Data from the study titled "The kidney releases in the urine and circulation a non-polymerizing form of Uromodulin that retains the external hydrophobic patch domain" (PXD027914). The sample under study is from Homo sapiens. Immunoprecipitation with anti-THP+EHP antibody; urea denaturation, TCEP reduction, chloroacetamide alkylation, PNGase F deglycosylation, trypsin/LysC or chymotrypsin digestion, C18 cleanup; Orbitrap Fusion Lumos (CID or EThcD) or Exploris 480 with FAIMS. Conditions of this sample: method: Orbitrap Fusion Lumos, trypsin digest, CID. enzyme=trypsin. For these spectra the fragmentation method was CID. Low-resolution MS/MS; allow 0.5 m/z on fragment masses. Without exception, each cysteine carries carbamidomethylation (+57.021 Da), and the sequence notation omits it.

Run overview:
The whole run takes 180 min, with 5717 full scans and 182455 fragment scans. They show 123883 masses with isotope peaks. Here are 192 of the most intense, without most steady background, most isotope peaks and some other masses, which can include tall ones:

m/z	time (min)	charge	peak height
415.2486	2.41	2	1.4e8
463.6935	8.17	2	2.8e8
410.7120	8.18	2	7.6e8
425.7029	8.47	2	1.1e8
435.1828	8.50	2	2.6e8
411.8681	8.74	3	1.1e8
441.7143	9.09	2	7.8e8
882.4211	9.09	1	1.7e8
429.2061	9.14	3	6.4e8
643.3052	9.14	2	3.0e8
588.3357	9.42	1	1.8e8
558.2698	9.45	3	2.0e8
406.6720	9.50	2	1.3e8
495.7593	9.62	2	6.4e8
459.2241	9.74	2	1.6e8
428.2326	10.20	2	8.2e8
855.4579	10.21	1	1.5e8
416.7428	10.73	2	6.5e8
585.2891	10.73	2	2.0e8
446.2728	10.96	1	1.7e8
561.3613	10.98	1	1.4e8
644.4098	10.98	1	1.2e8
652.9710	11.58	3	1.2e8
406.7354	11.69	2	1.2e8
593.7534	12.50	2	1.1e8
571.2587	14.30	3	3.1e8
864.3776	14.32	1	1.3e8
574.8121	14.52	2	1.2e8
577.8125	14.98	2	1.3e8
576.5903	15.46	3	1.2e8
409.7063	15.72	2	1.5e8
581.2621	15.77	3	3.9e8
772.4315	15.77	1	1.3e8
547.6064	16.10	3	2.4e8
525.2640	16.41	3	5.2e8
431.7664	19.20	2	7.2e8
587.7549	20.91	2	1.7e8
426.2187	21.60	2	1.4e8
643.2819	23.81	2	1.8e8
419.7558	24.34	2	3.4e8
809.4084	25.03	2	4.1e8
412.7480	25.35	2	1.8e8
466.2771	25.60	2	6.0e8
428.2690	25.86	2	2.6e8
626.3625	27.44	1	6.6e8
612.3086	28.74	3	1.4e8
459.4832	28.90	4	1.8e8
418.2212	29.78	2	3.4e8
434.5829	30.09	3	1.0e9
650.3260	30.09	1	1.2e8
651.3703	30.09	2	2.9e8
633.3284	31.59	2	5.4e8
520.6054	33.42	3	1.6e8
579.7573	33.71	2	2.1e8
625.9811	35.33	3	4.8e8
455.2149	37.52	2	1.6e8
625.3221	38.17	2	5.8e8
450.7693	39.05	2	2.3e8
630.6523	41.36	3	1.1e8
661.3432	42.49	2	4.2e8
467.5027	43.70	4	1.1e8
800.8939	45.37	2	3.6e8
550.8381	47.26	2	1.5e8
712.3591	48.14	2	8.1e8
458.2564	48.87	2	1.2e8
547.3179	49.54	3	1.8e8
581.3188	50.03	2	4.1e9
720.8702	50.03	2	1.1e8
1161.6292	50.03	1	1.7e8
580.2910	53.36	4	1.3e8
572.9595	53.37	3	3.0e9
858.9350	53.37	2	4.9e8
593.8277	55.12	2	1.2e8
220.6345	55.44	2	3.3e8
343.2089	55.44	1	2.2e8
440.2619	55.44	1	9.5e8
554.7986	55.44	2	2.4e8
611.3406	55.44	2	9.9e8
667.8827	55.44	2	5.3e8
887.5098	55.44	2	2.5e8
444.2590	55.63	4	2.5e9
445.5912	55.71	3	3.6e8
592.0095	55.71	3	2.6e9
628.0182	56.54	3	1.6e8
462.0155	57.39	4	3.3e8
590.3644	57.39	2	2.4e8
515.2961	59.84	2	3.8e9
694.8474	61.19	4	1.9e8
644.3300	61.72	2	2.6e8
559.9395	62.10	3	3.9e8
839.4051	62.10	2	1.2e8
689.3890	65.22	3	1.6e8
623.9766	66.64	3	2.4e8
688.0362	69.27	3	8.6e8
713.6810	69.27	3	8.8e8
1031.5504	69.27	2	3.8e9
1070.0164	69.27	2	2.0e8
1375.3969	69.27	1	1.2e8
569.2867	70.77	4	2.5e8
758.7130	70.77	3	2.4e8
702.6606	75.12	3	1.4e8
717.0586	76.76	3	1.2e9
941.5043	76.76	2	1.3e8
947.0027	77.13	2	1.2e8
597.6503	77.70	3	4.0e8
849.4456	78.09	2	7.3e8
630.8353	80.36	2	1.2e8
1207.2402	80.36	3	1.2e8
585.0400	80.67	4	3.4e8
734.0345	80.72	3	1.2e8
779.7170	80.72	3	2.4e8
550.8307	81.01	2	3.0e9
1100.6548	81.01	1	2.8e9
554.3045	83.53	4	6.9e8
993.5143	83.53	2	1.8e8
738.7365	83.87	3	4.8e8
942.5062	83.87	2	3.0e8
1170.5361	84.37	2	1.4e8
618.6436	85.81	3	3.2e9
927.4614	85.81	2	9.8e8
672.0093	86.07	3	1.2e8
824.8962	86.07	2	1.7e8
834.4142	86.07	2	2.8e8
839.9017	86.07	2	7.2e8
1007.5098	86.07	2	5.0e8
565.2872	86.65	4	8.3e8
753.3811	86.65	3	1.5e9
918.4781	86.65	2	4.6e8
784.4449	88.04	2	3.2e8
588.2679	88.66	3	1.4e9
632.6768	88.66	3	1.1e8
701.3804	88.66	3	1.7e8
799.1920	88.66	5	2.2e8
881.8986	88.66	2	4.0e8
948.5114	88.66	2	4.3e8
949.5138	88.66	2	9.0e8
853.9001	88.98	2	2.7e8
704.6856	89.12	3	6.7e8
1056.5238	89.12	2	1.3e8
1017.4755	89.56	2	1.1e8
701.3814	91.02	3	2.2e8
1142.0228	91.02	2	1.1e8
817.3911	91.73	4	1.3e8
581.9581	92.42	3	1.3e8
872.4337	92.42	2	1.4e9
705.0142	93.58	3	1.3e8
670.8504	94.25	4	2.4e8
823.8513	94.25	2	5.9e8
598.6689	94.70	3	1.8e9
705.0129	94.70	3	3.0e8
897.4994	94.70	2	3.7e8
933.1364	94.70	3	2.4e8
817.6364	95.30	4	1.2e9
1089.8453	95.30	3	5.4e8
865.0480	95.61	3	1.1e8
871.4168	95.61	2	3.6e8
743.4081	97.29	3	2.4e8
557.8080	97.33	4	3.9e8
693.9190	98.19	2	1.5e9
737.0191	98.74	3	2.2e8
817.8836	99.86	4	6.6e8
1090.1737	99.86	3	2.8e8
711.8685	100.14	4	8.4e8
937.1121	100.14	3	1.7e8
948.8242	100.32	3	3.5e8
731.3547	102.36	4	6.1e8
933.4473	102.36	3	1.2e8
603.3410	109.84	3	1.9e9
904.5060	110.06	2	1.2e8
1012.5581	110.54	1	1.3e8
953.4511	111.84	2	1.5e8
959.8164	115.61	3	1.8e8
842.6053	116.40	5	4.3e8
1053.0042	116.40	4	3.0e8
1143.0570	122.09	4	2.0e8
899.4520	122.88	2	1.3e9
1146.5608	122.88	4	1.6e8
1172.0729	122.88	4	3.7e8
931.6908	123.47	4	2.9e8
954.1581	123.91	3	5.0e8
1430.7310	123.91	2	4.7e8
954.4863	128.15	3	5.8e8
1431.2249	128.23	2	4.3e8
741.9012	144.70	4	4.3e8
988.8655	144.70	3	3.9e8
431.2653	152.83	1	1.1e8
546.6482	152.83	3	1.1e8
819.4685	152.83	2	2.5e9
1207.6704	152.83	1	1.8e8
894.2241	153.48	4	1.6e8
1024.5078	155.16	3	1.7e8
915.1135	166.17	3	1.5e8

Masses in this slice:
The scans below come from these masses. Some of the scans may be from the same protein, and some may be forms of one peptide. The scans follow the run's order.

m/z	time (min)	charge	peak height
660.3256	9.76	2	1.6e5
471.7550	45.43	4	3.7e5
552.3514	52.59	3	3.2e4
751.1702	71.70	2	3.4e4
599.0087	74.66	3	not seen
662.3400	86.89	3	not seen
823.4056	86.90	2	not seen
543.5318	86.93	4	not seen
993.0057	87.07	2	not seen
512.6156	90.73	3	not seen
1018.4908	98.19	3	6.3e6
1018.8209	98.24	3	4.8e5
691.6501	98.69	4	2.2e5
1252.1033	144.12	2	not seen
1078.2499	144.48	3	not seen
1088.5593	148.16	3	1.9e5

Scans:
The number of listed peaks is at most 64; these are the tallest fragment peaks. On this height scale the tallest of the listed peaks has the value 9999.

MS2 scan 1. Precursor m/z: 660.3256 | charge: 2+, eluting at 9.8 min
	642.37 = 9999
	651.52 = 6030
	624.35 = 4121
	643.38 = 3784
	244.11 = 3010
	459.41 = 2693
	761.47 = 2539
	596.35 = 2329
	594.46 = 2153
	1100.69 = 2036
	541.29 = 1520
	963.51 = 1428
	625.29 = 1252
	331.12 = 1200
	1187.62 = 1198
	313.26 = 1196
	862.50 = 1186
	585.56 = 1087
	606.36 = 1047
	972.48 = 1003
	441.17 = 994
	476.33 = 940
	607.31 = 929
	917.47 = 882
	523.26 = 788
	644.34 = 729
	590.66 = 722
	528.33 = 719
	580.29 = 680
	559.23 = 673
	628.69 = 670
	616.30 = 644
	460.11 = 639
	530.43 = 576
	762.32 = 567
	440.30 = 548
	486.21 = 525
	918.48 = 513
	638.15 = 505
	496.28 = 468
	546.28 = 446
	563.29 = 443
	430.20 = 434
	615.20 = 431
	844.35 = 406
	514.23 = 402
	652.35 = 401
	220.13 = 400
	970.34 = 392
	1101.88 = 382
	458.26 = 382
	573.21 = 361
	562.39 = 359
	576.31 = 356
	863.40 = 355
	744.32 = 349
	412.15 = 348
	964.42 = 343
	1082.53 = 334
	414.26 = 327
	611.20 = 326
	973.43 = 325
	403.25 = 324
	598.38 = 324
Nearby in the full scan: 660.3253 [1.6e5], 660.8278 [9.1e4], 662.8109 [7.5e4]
Top candidate: AGVETTTPSKQSN
Assignment confidence: 99%
Annotation: y2 = 220.13, y3-NH3 or y6++ = 331.12, a5 = 430.20, b5-H2O = 440.30, y4 = 476.33, b6-H2O = 541.29, y5-NH3 = 546.28, b6 = 559.23, y5 = 563.29, b12++ = 594.46, y11++ = 596.35, b7-H2O = 642.37, b7-H2O M+1 = 643.38, precursor-H2O++ = 651.52, y7-NH3 = 744.32, y7 = 761.47, y7 M+1 = 762.32, y8 = 862.50, y8 M+1 = 863.40, y9 = 963.51, y9 M+1 = 964.42, b10 = 972.48, b10 M+1 = 973.43, b11-H2O = 1082.53, b11 = 1100.69, b11 M+1 = 1101.88, b12 = 1187.62

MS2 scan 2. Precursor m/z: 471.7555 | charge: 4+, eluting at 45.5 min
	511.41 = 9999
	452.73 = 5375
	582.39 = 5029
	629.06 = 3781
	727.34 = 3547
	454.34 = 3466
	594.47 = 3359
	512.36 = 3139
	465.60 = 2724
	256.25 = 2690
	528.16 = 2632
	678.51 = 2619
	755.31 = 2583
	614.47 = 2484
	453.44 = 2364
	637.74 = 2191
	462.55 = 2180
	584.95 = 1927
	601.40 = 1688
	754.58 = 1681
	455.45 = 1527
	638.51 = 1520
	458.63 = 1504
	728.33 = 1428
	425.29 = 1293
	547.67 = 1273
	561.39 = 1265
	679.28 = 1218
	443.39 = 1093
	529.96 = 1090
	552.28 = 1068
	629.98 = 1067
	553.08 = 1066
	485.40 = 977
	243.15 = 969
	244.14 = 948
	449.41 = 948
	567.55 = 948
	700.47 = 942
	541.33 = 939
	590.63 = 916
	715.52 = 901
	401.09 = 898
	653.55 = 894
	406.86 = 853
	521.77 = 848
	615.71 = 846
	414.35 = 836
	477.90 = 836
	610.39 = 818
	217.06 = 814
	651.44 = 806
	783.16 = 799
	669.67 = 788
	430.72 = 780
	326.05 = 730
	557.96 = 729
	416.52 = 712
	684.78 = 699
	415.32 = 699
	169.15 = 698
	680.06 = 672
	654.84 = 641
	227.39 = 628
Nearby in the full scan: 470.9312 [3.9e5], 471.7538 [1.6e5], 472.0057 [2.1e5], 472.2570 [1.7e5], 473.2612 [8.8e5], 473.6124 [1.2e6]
Top candidate: LHINHN(deam)NLTESVGPLPK
Assignment confidence: 35%
Other candidates: LHINHNN(deam)LTESVGPLPK 35%; LHIN(deam)HNNLTESVGPLPK 20%
Annotation under the best match: y4 = 454.34, y5 = 511.41, y5 M+1 = 512.36, b9++ = 529.96, b10++ = 594.47, y6 = 610.39, b11-H2O++ = 629.06, b11++ = 637.74

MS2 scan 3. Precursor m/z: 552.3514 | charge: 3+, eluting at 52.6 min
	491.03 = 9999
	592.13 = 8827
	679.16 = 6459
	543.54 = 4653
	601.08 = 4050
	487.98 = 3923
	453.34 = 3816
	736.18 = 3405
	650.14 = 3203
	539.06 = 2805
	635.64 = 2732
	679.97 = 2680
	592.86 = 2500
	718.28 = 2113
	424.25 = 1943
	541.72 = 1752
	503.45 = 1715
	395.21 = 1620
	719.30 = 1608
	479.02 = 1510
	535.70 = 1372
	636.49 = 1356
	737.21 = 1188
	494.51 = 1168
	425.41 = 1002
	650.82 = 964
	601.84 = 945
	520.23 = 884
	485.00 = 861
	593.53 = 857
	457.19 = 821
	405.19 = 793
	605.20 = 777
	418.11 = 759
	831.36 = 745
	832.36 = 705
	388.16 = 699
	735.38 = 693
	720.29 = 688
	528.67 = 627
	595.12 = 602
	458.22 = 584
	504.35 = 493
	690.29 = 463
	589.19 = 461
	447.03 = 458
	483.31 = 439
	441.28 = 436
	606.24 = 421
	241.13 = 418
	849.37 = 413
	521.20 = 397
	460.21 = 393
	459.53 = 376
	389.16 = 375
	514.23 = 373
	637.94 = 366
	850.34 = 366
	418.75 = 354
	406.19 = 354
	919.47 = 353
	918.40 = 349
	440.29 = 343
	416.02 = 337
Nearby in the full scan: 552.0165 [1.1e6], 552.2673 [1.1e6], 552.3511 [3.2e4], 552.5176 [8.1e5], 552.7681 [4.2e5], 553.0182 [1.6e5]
Top candidate: not identified

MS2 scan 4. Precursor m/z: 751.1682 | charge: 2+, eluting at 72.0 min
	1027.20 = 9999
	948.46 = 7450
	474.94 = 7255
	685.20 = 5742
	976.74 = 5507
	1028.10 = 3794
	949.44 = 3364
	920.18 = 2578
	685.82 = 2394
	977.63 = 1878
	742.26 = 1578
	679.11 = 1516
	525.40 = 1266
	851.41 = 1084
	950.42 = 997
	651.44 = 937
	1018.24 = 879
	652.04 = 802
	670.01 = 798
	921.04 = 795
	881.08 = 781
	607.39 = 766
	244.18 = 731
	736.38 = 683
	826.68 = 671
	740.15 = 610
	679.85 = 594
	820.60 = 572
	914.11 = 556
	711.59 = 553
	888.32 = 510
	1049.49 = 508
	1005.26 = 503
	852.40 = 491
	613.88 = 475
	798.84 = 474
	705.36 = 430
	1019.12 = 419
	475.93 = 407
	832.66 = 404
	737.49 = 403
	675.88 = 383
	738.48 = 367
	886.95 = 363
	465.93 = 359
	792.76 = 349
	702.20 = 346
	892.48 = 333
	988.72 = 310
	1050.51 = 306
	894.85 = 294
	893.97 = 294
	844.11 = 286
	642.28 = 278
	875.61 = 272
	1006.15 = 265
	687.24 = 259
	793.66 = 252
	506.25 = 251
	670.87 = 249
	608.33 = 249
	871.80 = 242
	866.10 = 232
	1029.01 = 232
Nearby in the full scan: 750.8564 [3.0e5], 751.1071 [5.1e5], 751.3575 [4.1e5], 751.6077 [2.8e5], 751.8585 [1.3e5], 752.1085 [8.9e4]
Top candidate: no reliable match

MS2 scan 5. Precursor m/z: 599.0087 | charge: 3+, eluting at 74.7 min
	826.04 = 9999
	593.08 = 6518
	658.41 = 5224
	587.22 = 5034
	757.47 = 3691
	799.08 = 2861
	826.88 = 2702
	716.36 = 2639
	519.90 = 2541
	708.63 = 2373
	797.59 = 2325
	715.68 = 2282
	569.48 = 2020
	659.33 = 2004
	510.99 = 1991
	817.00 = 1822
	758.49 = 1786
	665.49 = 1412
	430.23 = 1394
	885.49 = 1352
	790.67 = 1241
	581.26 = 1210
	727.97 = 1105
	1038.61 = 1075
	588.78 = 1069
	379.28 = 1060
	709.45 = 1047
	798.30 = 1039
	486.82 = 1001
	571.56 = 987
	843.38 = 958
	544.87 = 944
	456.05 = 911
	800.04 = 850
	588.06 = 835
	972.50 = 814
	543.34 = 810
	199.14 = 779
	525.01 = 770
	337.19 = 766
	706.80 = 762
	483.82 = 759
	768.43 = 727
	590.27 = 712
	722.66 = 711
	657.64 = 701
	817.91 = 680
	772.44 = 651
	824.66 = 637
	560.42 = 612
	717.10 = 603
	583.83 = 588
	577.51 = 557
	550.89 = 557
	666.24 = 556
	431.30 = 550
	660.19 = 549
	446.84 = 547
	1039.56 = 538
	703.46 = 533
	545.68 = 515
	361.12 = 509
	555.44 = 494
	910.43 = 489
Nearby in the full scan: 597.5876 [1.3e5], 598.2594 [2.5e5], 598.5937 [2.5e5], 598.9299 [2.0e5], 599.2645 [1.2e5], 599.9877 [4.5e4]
Top candidate: VVLHPNYSQVDIGLIK
Assignment confidence: 99%
Annotation: b2 = 199.14, y7++ = 379.28, y4 = 430.23, b8-H2O++ = 446.84, b8++ = 456.05, y9++ = 486.82, b9-H2O++ = 510.99, b9++ = 519.90, y5 = 543.34, b10++ = 569.48, precursor-H2O+++ = 593.08, y6 = 658.41, y6 M+1 = 659.33, y7 = 757.47, y7 M+1 = 758.49, b14++ = 768.43, y14++ = 799.08, y8 = 885.49, b8 = 910.43, y9 = 972.50, b9 = 1038.61, b9 M+1 = 1039.56

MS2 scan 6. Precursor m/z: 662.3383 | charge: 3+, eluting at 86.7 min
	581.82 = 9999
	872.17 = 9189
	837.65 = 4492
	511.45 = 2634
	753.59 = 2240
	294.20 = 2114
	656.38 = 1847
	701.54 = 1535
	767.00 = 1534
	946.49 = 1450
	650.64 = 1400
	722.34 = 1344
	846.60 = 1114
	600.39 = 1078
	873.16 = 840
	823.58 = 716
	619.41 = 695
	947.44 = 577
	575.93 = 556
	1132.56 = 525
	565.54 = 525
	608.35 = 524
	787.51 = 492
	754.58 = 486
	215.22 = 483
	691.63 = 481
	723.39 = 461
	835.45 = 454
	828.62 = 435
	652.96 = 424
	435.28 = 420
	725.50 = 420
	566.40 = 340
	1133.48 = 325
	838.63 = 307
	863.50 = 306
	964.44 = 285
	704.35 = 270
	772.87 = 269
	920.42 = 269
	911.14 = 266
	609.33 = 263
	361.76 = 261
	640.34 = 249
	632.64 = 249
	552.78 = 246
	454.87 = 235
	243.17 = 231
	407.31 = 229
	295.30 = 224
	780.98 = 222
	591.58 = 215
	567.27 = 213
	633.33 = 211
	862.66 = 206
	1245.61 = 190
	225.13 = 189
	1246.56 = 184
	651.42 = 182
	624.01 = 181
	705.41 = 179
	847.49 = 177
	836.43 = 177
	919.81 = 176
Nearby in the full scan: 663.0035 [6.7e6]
Top candidate: ELPIMHQDWLNGKEFK
Assignment confidence: 99%
Annotation: a2 = 215.22, b2 = 243.17, y2 = 294.20, b4-H2O = 435.28, y8++ = 511.45, y14+++ = 581.82, y5 = 608.35, y5 M+1 = 609.33, precursor-H2O+++ = 656.38, y11++ = 701.54, y6 = 722.34, y6 M+1 = 723.39, y12++ = 767.00, y13++ = 823.58, y7 = 835.45, y7 M+1 = 836.43, b14-H2O++ = 837.65, b14++ = 846.60, y14++ = 872.17, b8-H2O = 946.49, b8 = 964.44, b9-H2O = 1132.56, b9-H2O M+1 = 1133.48

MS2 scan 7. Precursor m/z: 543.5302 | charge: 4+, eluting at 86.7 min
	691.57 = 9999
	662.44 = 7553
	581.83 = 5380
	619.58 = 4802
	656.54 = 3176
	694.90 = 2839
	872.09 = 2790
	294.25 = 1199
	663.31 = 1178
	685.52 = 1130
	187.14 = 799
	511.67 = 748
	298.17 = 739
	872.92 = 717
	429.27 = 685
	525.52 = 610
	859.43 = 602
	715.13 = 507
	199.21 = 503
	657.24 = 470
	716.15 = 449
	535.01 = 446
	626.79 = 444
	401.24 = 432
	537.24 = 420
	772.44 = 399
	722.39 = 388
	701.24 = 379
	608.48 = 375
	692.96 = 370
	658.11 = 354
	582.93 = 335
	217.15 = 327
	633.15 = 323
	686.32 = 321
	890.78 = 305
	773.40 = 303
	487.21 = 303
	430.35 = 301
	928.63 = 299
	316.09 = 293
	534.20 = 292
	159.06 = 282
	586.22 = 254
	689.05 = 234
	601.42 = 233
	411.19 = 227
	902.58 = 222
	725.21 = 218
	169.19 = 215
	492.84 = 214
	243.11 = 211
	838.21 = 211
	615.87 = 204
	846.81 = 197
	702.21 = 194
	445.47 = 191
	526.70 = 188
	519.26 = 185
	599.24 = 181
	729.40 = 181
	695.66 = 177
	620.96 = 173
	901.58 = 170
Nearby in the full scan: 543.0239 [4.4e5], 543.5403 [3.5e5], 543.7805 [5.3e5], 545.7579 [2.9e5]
Compared with scan 6, the neutral mass is about 186.10 Da heavier. Recurring here: that scan's y2, y5, y6, y14++ and y14+++. Moved by the same mass: that scan's b2 to 429.27 (b4 here).
Top candidate: VSELPIMHQDWLNGKEFK
Assignment confidence: 99%
Annotation: b2-H2O = 169.19, b2 = 187.14, y2 = 294.25, b3-H2O = 298.17, b3 = 316.09, b4 = 429.27, y14+++ = 581.83, y5 = 608.48, y15+++ = 619.58, y16-H2O+++ = 656.54, y16+++ = 662.44, y17-H2O+++ = 685.52, y17+++ = 691.57, y6 = 722.39, y14++ = 872.09, y15++ = 928.63

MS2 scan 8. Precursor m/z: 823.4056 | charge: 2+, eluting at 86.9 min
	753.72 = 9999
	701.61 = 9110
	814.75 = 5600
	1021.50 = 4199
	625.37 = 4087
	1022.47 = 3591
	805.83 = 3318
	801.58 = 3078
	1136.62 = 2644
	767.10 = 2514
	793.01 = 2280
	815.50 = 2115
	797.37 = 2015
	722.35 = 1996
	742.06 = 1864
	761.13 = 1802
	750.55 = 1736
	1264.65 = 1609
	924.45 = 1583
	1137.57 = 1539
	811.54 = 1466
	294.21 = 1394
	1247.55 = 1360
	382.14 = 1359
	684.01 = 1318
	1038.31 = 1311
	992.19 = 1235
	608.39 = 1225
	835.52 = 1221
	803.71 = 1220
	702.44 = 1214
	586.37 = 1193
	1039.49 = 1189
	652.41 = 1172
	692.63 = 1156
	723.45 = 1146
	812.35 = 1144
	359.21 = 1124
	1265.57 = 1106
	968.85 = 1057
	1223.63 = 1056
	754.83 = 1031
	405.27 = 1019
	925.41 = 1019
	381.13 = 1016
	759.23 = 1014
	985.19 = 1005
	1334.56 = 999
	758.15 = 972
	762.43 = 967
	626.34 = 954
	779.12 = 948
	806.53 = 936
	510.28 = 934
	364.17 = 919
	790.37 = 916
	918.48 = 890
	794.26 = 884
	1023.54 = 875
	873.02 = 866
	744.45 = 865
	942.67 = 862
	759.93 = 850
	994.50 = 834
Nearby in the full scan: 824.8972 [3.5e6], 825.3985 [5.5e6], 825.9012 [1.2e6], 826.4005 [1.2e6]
Relative to scan 6, this peptide measures about 339.20 Da lighter. Shared peaks include scan 6's y2, y5, y6, y7, y11++ and y12++. Shifted by that mass: scan 6's b8 to 625.37 (b5 here).
Top candidate: IMHQDWLNGKEFK
Assignment confidence: 90%
Annotation: y2 = 294.21, b3-H2O = 364.17, b3 = 382.14, y3-H2O = 405.27, b4 = 510.28, y5 = 608.39, b5 = 625.37, b5 M+1 = 626.34, y11++ = 701.61, y6 = 722.35, y6 M+1 = 723.45, y12++ = 767.10, b6 = 811.54, precursor-H2O++ = 814.75, y7 = 835.52, b7 = 924.45, b7 M+1 = 925.41, y8 = 1021.50, b8 = 1038.31, y9 = 1136.62, y9 M+1 = 1137.57, b10 = 1223.63, y10 = 1264.65, y10 M+1 = 1265.57, b11-H2O = 1334.56

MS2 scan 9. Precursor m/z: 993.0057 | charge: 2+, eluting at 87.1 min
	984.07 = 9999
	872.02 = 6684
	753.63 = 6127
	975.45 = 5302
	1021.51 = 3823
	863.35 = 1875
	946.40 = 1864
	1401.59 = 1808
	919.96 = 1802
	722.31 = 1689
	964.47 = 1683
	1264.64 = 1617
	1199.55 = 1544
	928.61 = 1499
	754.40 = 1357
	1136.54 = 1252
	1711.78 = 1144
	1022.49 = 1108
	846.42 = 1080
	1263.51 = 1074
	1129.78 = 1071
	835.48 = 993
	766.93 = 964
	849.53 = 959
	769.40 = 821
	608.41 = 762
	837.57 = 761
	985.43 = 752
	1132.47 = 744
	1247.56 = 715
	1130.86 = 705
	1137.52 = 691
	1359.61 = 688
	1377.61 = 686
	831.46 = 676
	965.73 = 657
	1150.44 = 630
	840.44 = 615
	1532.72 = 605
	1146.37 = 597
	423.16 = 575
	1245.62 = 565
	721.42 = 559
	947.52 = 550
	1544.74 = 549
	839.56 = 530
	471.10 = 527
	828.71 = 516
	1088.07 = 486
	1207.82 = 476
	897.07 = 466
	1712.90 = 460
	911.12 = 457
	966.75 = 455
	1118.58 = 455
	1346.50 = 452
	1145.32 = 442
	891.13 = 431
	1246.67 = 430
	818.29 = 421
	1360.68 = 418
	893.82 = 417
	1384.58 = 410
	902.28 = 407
Same neutral mass as scan 6, at another charge and at about the same time. Recurring here: that scan's b8, b14++, y5, y6, y7, y12++ and y14++.
Top candidate: ELPIMHQDWLNGKEFK
Assignment confidence: 99%
Annotation: y3 = 423.16, y5 = 608.41, b6 = 721.42, y6 = 722.31, y12++ = 766.93, b7-H2O = 831.46, y7 = 835.48, b14++ = 846.42, b7 = 849.53, y14++ = 872.02, y15++ = 928.61, b8-H2O = 946.40, b8 = 964.47, precursor-H2O++ = 984.07, y8 = 1021.51, y8 M+1 = 1022.49, y9-H2O = 1118.58, b9-H2O = 1132.47, y9 = 1136.54, y9 M+1 = 1137.52, b9 = 1150.44, b10-H2O = 1245.62, y10-NH3 = 1247.56, b10 = 1263.51, y10 = 1264.64, b11-H2O = 1359.61, b11 = 1377.61, y11-NH3 = 1384.58, y11 = 1401.59, y12 = 1532.72, b13-H2O = 1544.74

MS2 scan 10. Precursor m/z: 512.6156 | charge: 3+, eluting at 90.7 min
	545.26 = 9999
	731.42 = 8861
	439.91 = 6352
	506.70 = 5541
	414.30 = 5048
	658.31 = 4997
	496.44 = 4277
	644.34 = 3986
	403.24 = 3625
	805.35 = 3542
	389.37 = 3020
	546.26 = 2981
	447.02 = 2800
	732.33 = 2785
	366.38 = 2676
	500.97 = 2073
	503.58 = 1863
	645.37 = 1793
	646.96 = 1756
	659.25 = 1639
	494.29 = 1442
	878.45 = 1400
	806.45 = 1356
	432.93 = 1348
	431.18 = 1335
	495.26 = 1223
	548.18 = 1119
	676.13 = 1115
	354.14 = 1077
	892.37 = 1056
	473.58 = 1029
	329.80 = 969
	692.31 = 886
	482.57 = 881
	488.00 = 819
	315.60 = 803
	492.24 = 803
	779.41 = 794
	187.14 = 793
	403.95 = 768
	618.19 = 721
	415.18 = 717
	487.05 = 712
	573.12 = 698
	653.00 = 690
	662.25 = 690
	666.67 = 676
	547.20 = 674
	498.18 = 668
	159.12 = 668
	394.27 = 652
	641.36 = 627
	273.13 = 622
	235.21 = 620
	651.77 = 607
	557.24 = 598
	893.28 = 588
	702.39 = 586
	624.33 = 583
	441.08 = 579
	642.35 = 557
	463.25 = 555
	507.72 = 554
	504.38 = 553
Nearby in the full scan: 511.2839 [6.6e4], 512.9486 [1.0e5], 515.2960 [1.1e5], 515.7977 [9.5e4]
Top candidate: WKETLFSVMPGLK
Assignment confidence: 99%
Annotation: b5++ = 329.80, y7++ = 366.38, b6-H2O++ = 394.27, b6++ = 403.24, y4 = 414.30, y4 M+1 = 415.18, y8++ = 439.91, b7++ = 447.02, y9++ or b8++ = 496.44, precursor-H2O+++ = 506.70, y5 or b4 = 545.26, b5-NH3 = 641.36, y6 = 644.34, y6 M+1 = 645.37, b5 = 658.31, b5 M+1 = 659.25, y7 = 731.42, y7 M+1 = 732.33, b6 = 805.35, b6 M+1 = 806.45, y8 = 878.45, b7 = 892.37, b7 M+1 = 893.28

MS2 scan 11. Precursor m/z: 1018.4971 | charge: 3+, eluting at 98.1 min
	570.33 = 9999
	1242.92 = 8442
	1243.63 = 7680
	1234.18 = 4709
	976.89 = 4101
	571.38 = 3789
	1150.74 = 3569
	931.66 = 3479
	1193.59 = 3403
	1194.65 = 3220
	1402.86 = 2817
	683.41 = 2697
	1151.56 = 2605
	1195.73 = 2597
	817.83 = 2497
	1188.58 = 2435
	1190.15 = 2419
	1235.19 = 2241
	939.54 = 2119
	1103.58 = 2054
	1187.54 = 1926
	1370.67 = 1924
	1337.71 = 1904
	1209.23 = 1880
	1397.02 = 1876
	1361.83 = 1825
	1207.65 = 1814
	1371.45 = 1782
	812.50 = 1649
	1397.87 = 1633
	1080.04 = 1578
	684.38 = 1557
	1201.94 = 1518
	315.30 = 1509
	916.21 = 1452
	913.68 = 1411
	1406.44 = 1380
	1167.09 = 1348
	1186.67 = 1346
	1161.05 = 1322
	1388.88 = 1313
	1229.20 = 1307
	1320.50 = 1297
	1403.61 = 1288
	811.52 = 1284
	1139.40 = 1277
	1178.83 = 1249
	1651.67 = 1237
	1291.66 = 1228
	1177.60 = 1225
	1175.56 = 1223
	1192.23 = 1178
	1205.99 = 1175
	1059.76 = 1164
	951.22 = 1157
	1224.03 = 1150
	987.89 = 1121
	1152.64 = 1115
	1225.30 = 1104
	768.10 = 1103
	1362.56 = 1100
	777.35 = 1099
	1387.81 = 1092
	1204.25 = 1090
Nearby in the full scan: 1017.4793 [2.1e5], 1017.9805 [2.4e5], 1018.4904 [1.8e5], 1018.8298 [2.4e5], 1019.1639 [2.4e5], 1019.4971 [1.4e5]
Top candidate: VTISCSGSSSNIGSNTVNWYQQLPGTAPK
Assignment confidence: 90%
Annotation: y3 = 315.30, y6 = 570.33, y6 M+1 = 571.38, y7 = 683.41, y7 M+1 = 684.38, b16-H2O++ = 768.10, y8 = 811.52, y9 = 939.54, b19++ = 976.89, y18++ = 987.89, b12-H2O or y22++ = 1175.56, b12 = 1193.59, b12 M+1 = 1194.65, b23++ = 1242.92, b14 = 1337.71, y12 = 1402.86, b17 = 1651.67

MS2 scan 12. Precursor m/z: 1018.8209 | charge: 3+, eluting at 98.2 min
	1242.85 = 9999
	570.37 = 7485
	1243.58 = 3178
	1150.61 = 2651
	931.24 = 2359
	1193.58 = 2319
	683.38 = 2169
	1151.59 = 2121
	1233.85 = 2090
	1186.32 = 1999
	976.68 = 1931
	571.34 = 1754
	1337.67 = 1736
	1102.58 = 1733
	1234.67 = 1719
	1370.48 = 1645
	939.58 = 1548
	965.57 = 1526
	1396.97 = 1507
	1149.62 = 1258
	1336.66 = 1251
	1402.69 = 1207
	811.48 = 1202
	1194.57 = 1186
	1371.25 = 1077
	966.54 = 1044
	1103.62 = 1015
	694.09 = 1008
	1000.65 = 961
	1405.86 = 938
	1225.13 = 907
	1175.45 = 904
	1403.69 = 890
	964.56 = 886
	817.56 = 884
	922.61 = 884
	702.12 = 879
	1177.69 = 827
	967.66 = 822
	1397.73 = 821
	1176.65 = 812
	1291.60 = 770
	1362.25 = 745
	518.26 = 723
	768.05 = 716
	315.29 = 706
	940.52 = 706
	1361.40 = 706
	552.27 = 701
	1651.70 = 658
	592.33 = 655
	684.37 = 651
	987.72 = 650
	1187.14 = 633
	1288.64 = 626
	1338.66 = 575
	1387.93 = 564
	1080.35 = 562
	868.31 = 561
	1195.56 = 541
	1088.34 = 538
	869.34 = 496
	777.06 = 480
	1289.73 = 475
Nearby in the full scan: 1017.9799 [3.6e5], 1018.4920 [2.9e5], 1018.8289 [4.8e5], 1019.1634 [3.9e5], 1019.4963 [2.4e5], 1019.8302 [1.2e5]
Top candidate: VTISCSGSSSNIGSNTVN(deam)WYQQLPGTAPK
Assignment confidence: 40%
Other candidates: VTISCSGSSSNIGSN(deam)TVNWYQQLPGTAPK 25%; VTISCSGSSSNIGSNTVNWYQ(deam)QLPGTAPK 15%; VTISCSGSSSN(deam)IGSNTVNWYQQLPGTAPK 10%
Annotation under the best match: y3 = 315.29, y6 = 570.37, y6 M+1 = 571.34, y7 = 683.38, y7 M+1 = 684.37, b16-H2O++ = 768.05, b16++ = 777.06, y8 = 811.48, b17-H2O++ = 817.56, y17-H2O++ or y9-NH3 = 922.61, y9 = 939.58, y9 M+1 = 940.52, y10 = 1102.58, y10 M+1 = 1103.62, y22++ or b12-H2O = 1175.45, b22-H2O++ = 1177.69, b12 = 1193.58, b12 M+1 = 1194.57, b23++ = 1242.85, y11 = 1288.64, y11 M+1 = 1289.73, b24++ = 1291.60, b14 = 1337.67, b14 M+1 = 1338.66, y12 = 1403.69, b17 = 1651.70

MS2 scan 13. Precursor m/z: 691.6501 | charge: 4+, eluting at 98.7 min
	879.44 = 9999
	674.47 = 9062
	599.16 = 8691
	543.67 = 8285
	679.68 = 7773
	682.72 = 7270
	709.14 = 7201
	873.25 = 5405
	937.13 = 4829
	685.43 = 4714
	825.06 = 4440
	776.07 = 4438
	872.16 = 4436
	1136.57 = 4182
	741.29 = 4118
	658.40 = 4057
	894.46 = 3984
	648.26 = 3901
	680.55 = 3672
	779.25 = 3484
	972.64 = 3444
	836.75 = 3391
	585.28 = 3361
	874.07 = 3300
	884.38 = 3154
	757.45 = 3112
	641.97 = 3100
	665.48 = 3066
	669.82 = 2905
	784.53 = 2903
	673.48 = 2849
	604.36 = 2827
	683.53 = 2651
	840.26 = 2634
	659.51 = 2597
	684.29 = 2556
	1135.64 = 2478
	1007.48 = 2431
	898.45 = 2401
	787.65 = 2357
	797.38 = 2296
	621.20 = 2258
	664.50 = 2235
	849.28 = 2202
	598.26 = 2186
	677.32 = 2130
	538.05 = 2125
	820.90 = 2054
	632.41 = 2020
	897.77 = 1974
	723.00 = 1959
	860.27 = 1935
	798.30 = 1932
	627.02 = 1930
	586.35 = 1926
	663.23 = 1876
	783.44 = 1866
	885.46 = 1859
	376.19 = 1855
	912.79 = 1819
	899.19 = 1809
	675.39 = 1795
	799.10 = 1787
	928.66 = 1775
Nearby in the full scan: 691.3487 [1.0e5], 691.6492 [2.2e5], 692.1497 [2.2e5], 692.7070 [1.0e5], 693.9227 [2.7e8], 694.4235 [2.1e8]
Relative to scan 5, the neutral mass is about 968.57 Da heavier. Shared peaks include that scan's y6, y7 and y9.
Top candidate: KQLVEIEKVVLHPN(deam)YSQVDIGLIK
Assignment confidence: 70%
Other candidates: KQLVEIEKVVLHPNYSQVDIGLIK isolated at M+1 15%; KQLVEIEKVVLHPNYSQ(deam)VDIGLIK 5%
Annotation under the best match: y5 or b14+++ = 543.67, b5 or b15+++ = 598.26, y6 = 658.40, y12++ = 674.47, y18+++ = 685.43, b12++ = 709.14, y19+++ = 723.00, b19+++ = 741.29, y7 = 757.45, y22+++ = 836.75, y15++ = 849.28, y23+++ = 879.44, y16++ = 898.45, y9 = 972.64, y10 = 1135.64

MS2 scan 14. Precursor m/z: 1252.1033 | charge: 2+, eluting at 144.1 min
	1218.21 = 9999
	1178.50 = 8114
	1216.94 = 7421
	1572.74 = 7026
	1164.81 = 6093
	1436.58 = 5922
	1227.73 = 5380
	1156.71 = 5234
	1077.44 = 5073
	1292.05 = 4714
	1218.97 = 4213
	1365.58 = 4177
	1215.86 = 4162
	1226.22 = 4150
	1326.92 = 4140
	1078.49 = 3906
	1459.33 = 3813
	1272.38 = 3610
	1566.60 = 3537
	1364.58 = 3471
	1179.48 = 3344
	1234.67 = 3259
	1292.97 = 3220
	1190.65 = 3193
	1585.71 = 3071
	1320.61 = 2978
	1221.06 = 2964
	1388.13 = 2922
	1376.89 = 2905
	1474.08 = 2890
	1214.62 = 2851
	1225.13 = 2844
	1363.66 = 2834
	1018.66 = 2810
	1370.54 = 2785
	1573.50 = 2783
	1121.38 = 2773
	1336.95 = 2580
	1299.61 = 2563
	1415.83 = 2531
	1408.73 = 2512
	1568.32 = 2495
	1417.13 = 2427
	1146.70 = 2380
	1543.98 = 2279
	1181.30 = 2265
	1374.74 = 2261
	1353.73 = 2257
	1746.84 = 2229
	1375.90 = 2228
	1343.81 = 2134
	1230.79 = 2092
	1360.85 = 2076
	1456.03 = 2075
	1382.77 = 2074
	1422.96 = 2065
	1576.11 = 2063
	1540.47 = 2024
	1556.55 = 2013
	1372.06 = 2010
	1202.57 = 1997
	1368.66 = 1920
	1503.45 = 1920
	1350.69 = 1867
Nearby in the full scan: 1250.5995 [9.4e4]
Top candidate: unidentified

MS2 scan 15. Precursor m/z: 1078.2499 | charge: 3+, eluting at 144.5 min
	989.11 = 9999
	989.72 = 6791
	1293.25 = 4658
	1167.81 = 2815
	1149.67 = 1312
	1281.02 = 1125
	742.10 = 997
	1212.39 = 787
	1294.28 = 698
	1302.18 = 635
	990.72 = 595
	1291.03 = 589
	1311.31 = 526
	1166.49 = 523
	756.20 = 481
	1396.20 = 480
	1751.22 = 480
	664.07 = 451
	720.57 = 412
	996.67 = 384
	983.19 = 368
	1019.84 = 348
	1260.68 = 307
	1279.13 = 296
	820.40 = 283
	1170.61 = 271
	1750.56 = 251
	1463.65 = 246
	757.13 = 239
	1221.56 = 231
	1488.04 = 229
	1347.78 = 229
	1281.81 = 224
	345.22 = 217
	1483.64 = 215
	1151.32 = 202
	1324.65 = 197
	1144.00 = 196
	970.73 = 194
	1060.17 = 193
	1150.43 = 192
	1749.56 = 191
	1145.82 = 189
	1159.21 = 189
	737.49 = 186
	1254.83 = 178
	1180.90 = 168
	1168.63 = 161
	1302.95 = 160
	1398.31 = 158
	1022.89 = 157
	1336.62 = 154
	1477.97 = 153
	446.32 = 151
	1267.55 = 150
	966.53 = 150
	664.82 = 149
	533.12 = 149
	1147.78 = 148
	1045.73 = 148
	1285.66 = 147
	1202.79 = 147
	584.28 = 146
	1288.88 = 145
Top candidate: unassigned

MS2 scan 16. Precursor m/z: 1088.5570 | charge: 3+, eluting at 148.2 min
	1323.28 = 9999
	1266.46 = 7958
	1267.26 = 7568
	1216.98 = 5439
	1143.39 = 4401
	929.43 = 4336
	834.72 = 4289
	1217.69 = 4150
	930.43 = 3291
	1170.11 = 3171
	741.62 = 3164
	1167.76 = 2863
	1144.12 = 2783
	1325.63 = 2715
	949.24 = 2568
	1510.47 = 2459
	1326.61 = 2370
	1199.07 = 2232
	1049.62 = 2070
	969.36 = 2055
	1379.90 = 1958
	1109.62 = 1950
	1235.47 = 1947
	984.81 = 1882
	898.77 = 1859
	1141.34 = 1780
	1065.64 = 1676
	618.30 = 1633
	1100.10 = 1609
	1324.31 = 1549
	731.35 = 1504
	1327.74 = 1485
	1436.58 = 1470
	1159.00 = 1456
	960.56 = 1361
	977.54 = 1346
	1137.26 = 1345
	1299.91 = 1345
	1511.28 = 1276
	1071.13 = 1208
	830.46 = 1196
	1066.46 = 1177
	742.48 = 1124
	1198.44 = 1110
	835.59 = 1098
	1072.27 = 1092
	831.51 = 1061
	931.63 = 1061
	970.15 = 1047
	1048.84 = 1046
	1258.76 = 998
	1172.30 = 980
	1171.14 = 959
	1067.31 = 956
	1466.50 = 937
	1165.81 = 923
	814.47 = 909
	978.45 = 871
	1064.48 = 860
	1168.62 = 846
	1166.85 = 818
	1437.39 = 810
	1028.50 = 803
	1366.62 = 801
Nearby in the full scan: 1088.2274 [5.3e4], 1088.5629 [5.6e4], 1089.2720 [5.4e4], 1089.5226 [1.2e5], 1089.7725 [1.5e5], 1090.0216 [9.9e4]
Top candidate: DQFNLIVFSTEATQ(deam)WRPSLVPASAENVNK isolated at M+1
Assignment confidence: 90%
Annotation: b5 = 618.30, b6 = 731.35, y14++ = 741.62, y8-H2O = 814.47, b7 = 830.46, y15++ = 834.72, y9 = 929.43, y9 M+1 = 930.43, b8-NH3 or b16-H2O++ = 960.56, b16++ = 969.36, b8 = 977.54, b8 M+1 = 978.45, y10 = 1028.50, y19++ = 1049.62, b9 = 1064.48, y20++ = 1100.10, y21++ = 1143.39, b20++ = 1167.76, y22++ = 1216.98, y23++ = 1266.46, y24++ = 1323.28, y13 = 1325.63, y13 M+1 = 1326.61, y25++ = 1379.90, y27++ = 1510.47

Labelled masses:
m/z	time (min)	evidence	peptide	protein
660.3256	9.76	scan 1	AGVETTTPSKQSN	IGLC2 (or a close relative)
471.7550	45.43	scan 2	LHINHN(deam)NLTESVGPLPK (site uncertain)	LUM
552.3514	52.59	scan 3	no label	-
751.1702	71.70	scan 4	no label	-
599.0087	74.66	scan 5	VVLHPNYSQVDIGLIK	HP
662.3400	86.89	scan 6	ELPIMHQDWLNGKEFK	-
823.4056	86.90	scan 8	IMHQDWLNGKEFK	-
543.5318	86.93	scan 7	VSELPIMHQDWLNGKEFK	-
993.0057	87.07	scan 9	ELPIMHQDWLNGKEFK	-
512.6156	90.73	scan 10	WKETLFSVMPGLK	ITIH4
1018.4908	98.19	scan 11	VTISCSGSSSNIGSNTVNWYQQLPGTAPK	IGLV1-44
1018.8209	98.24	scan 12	VTISCSGSSSNIGSNTVN(deam)WYQQLPGTAPK (site uncertain)	IGLV1-44
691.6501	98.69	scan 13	KQLVEIEKVVLHPN(deam)YSQVDIGLIK (modification uncertain)	HP
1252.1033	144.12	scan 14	no label	-
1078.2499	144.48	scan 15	no label	-
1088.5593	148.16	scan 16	DQFNLIVFSTEATQ(deam)WRPSLVPASAENVNK isolated at M+1	ITIH4

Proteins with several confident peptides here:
- Scans 5 and 13: 2 peptides of Haptoglobin (HP, P00738). These scans cover residues 228-251 of its 406 residues.
- Scans 10 and 16: 2 peptides of Inter-alpha-trypsin inhibitor heavy chain H4 (ITIH4, Q14624). These scans cover residues 308-336 and 814-826 of its 930 residues.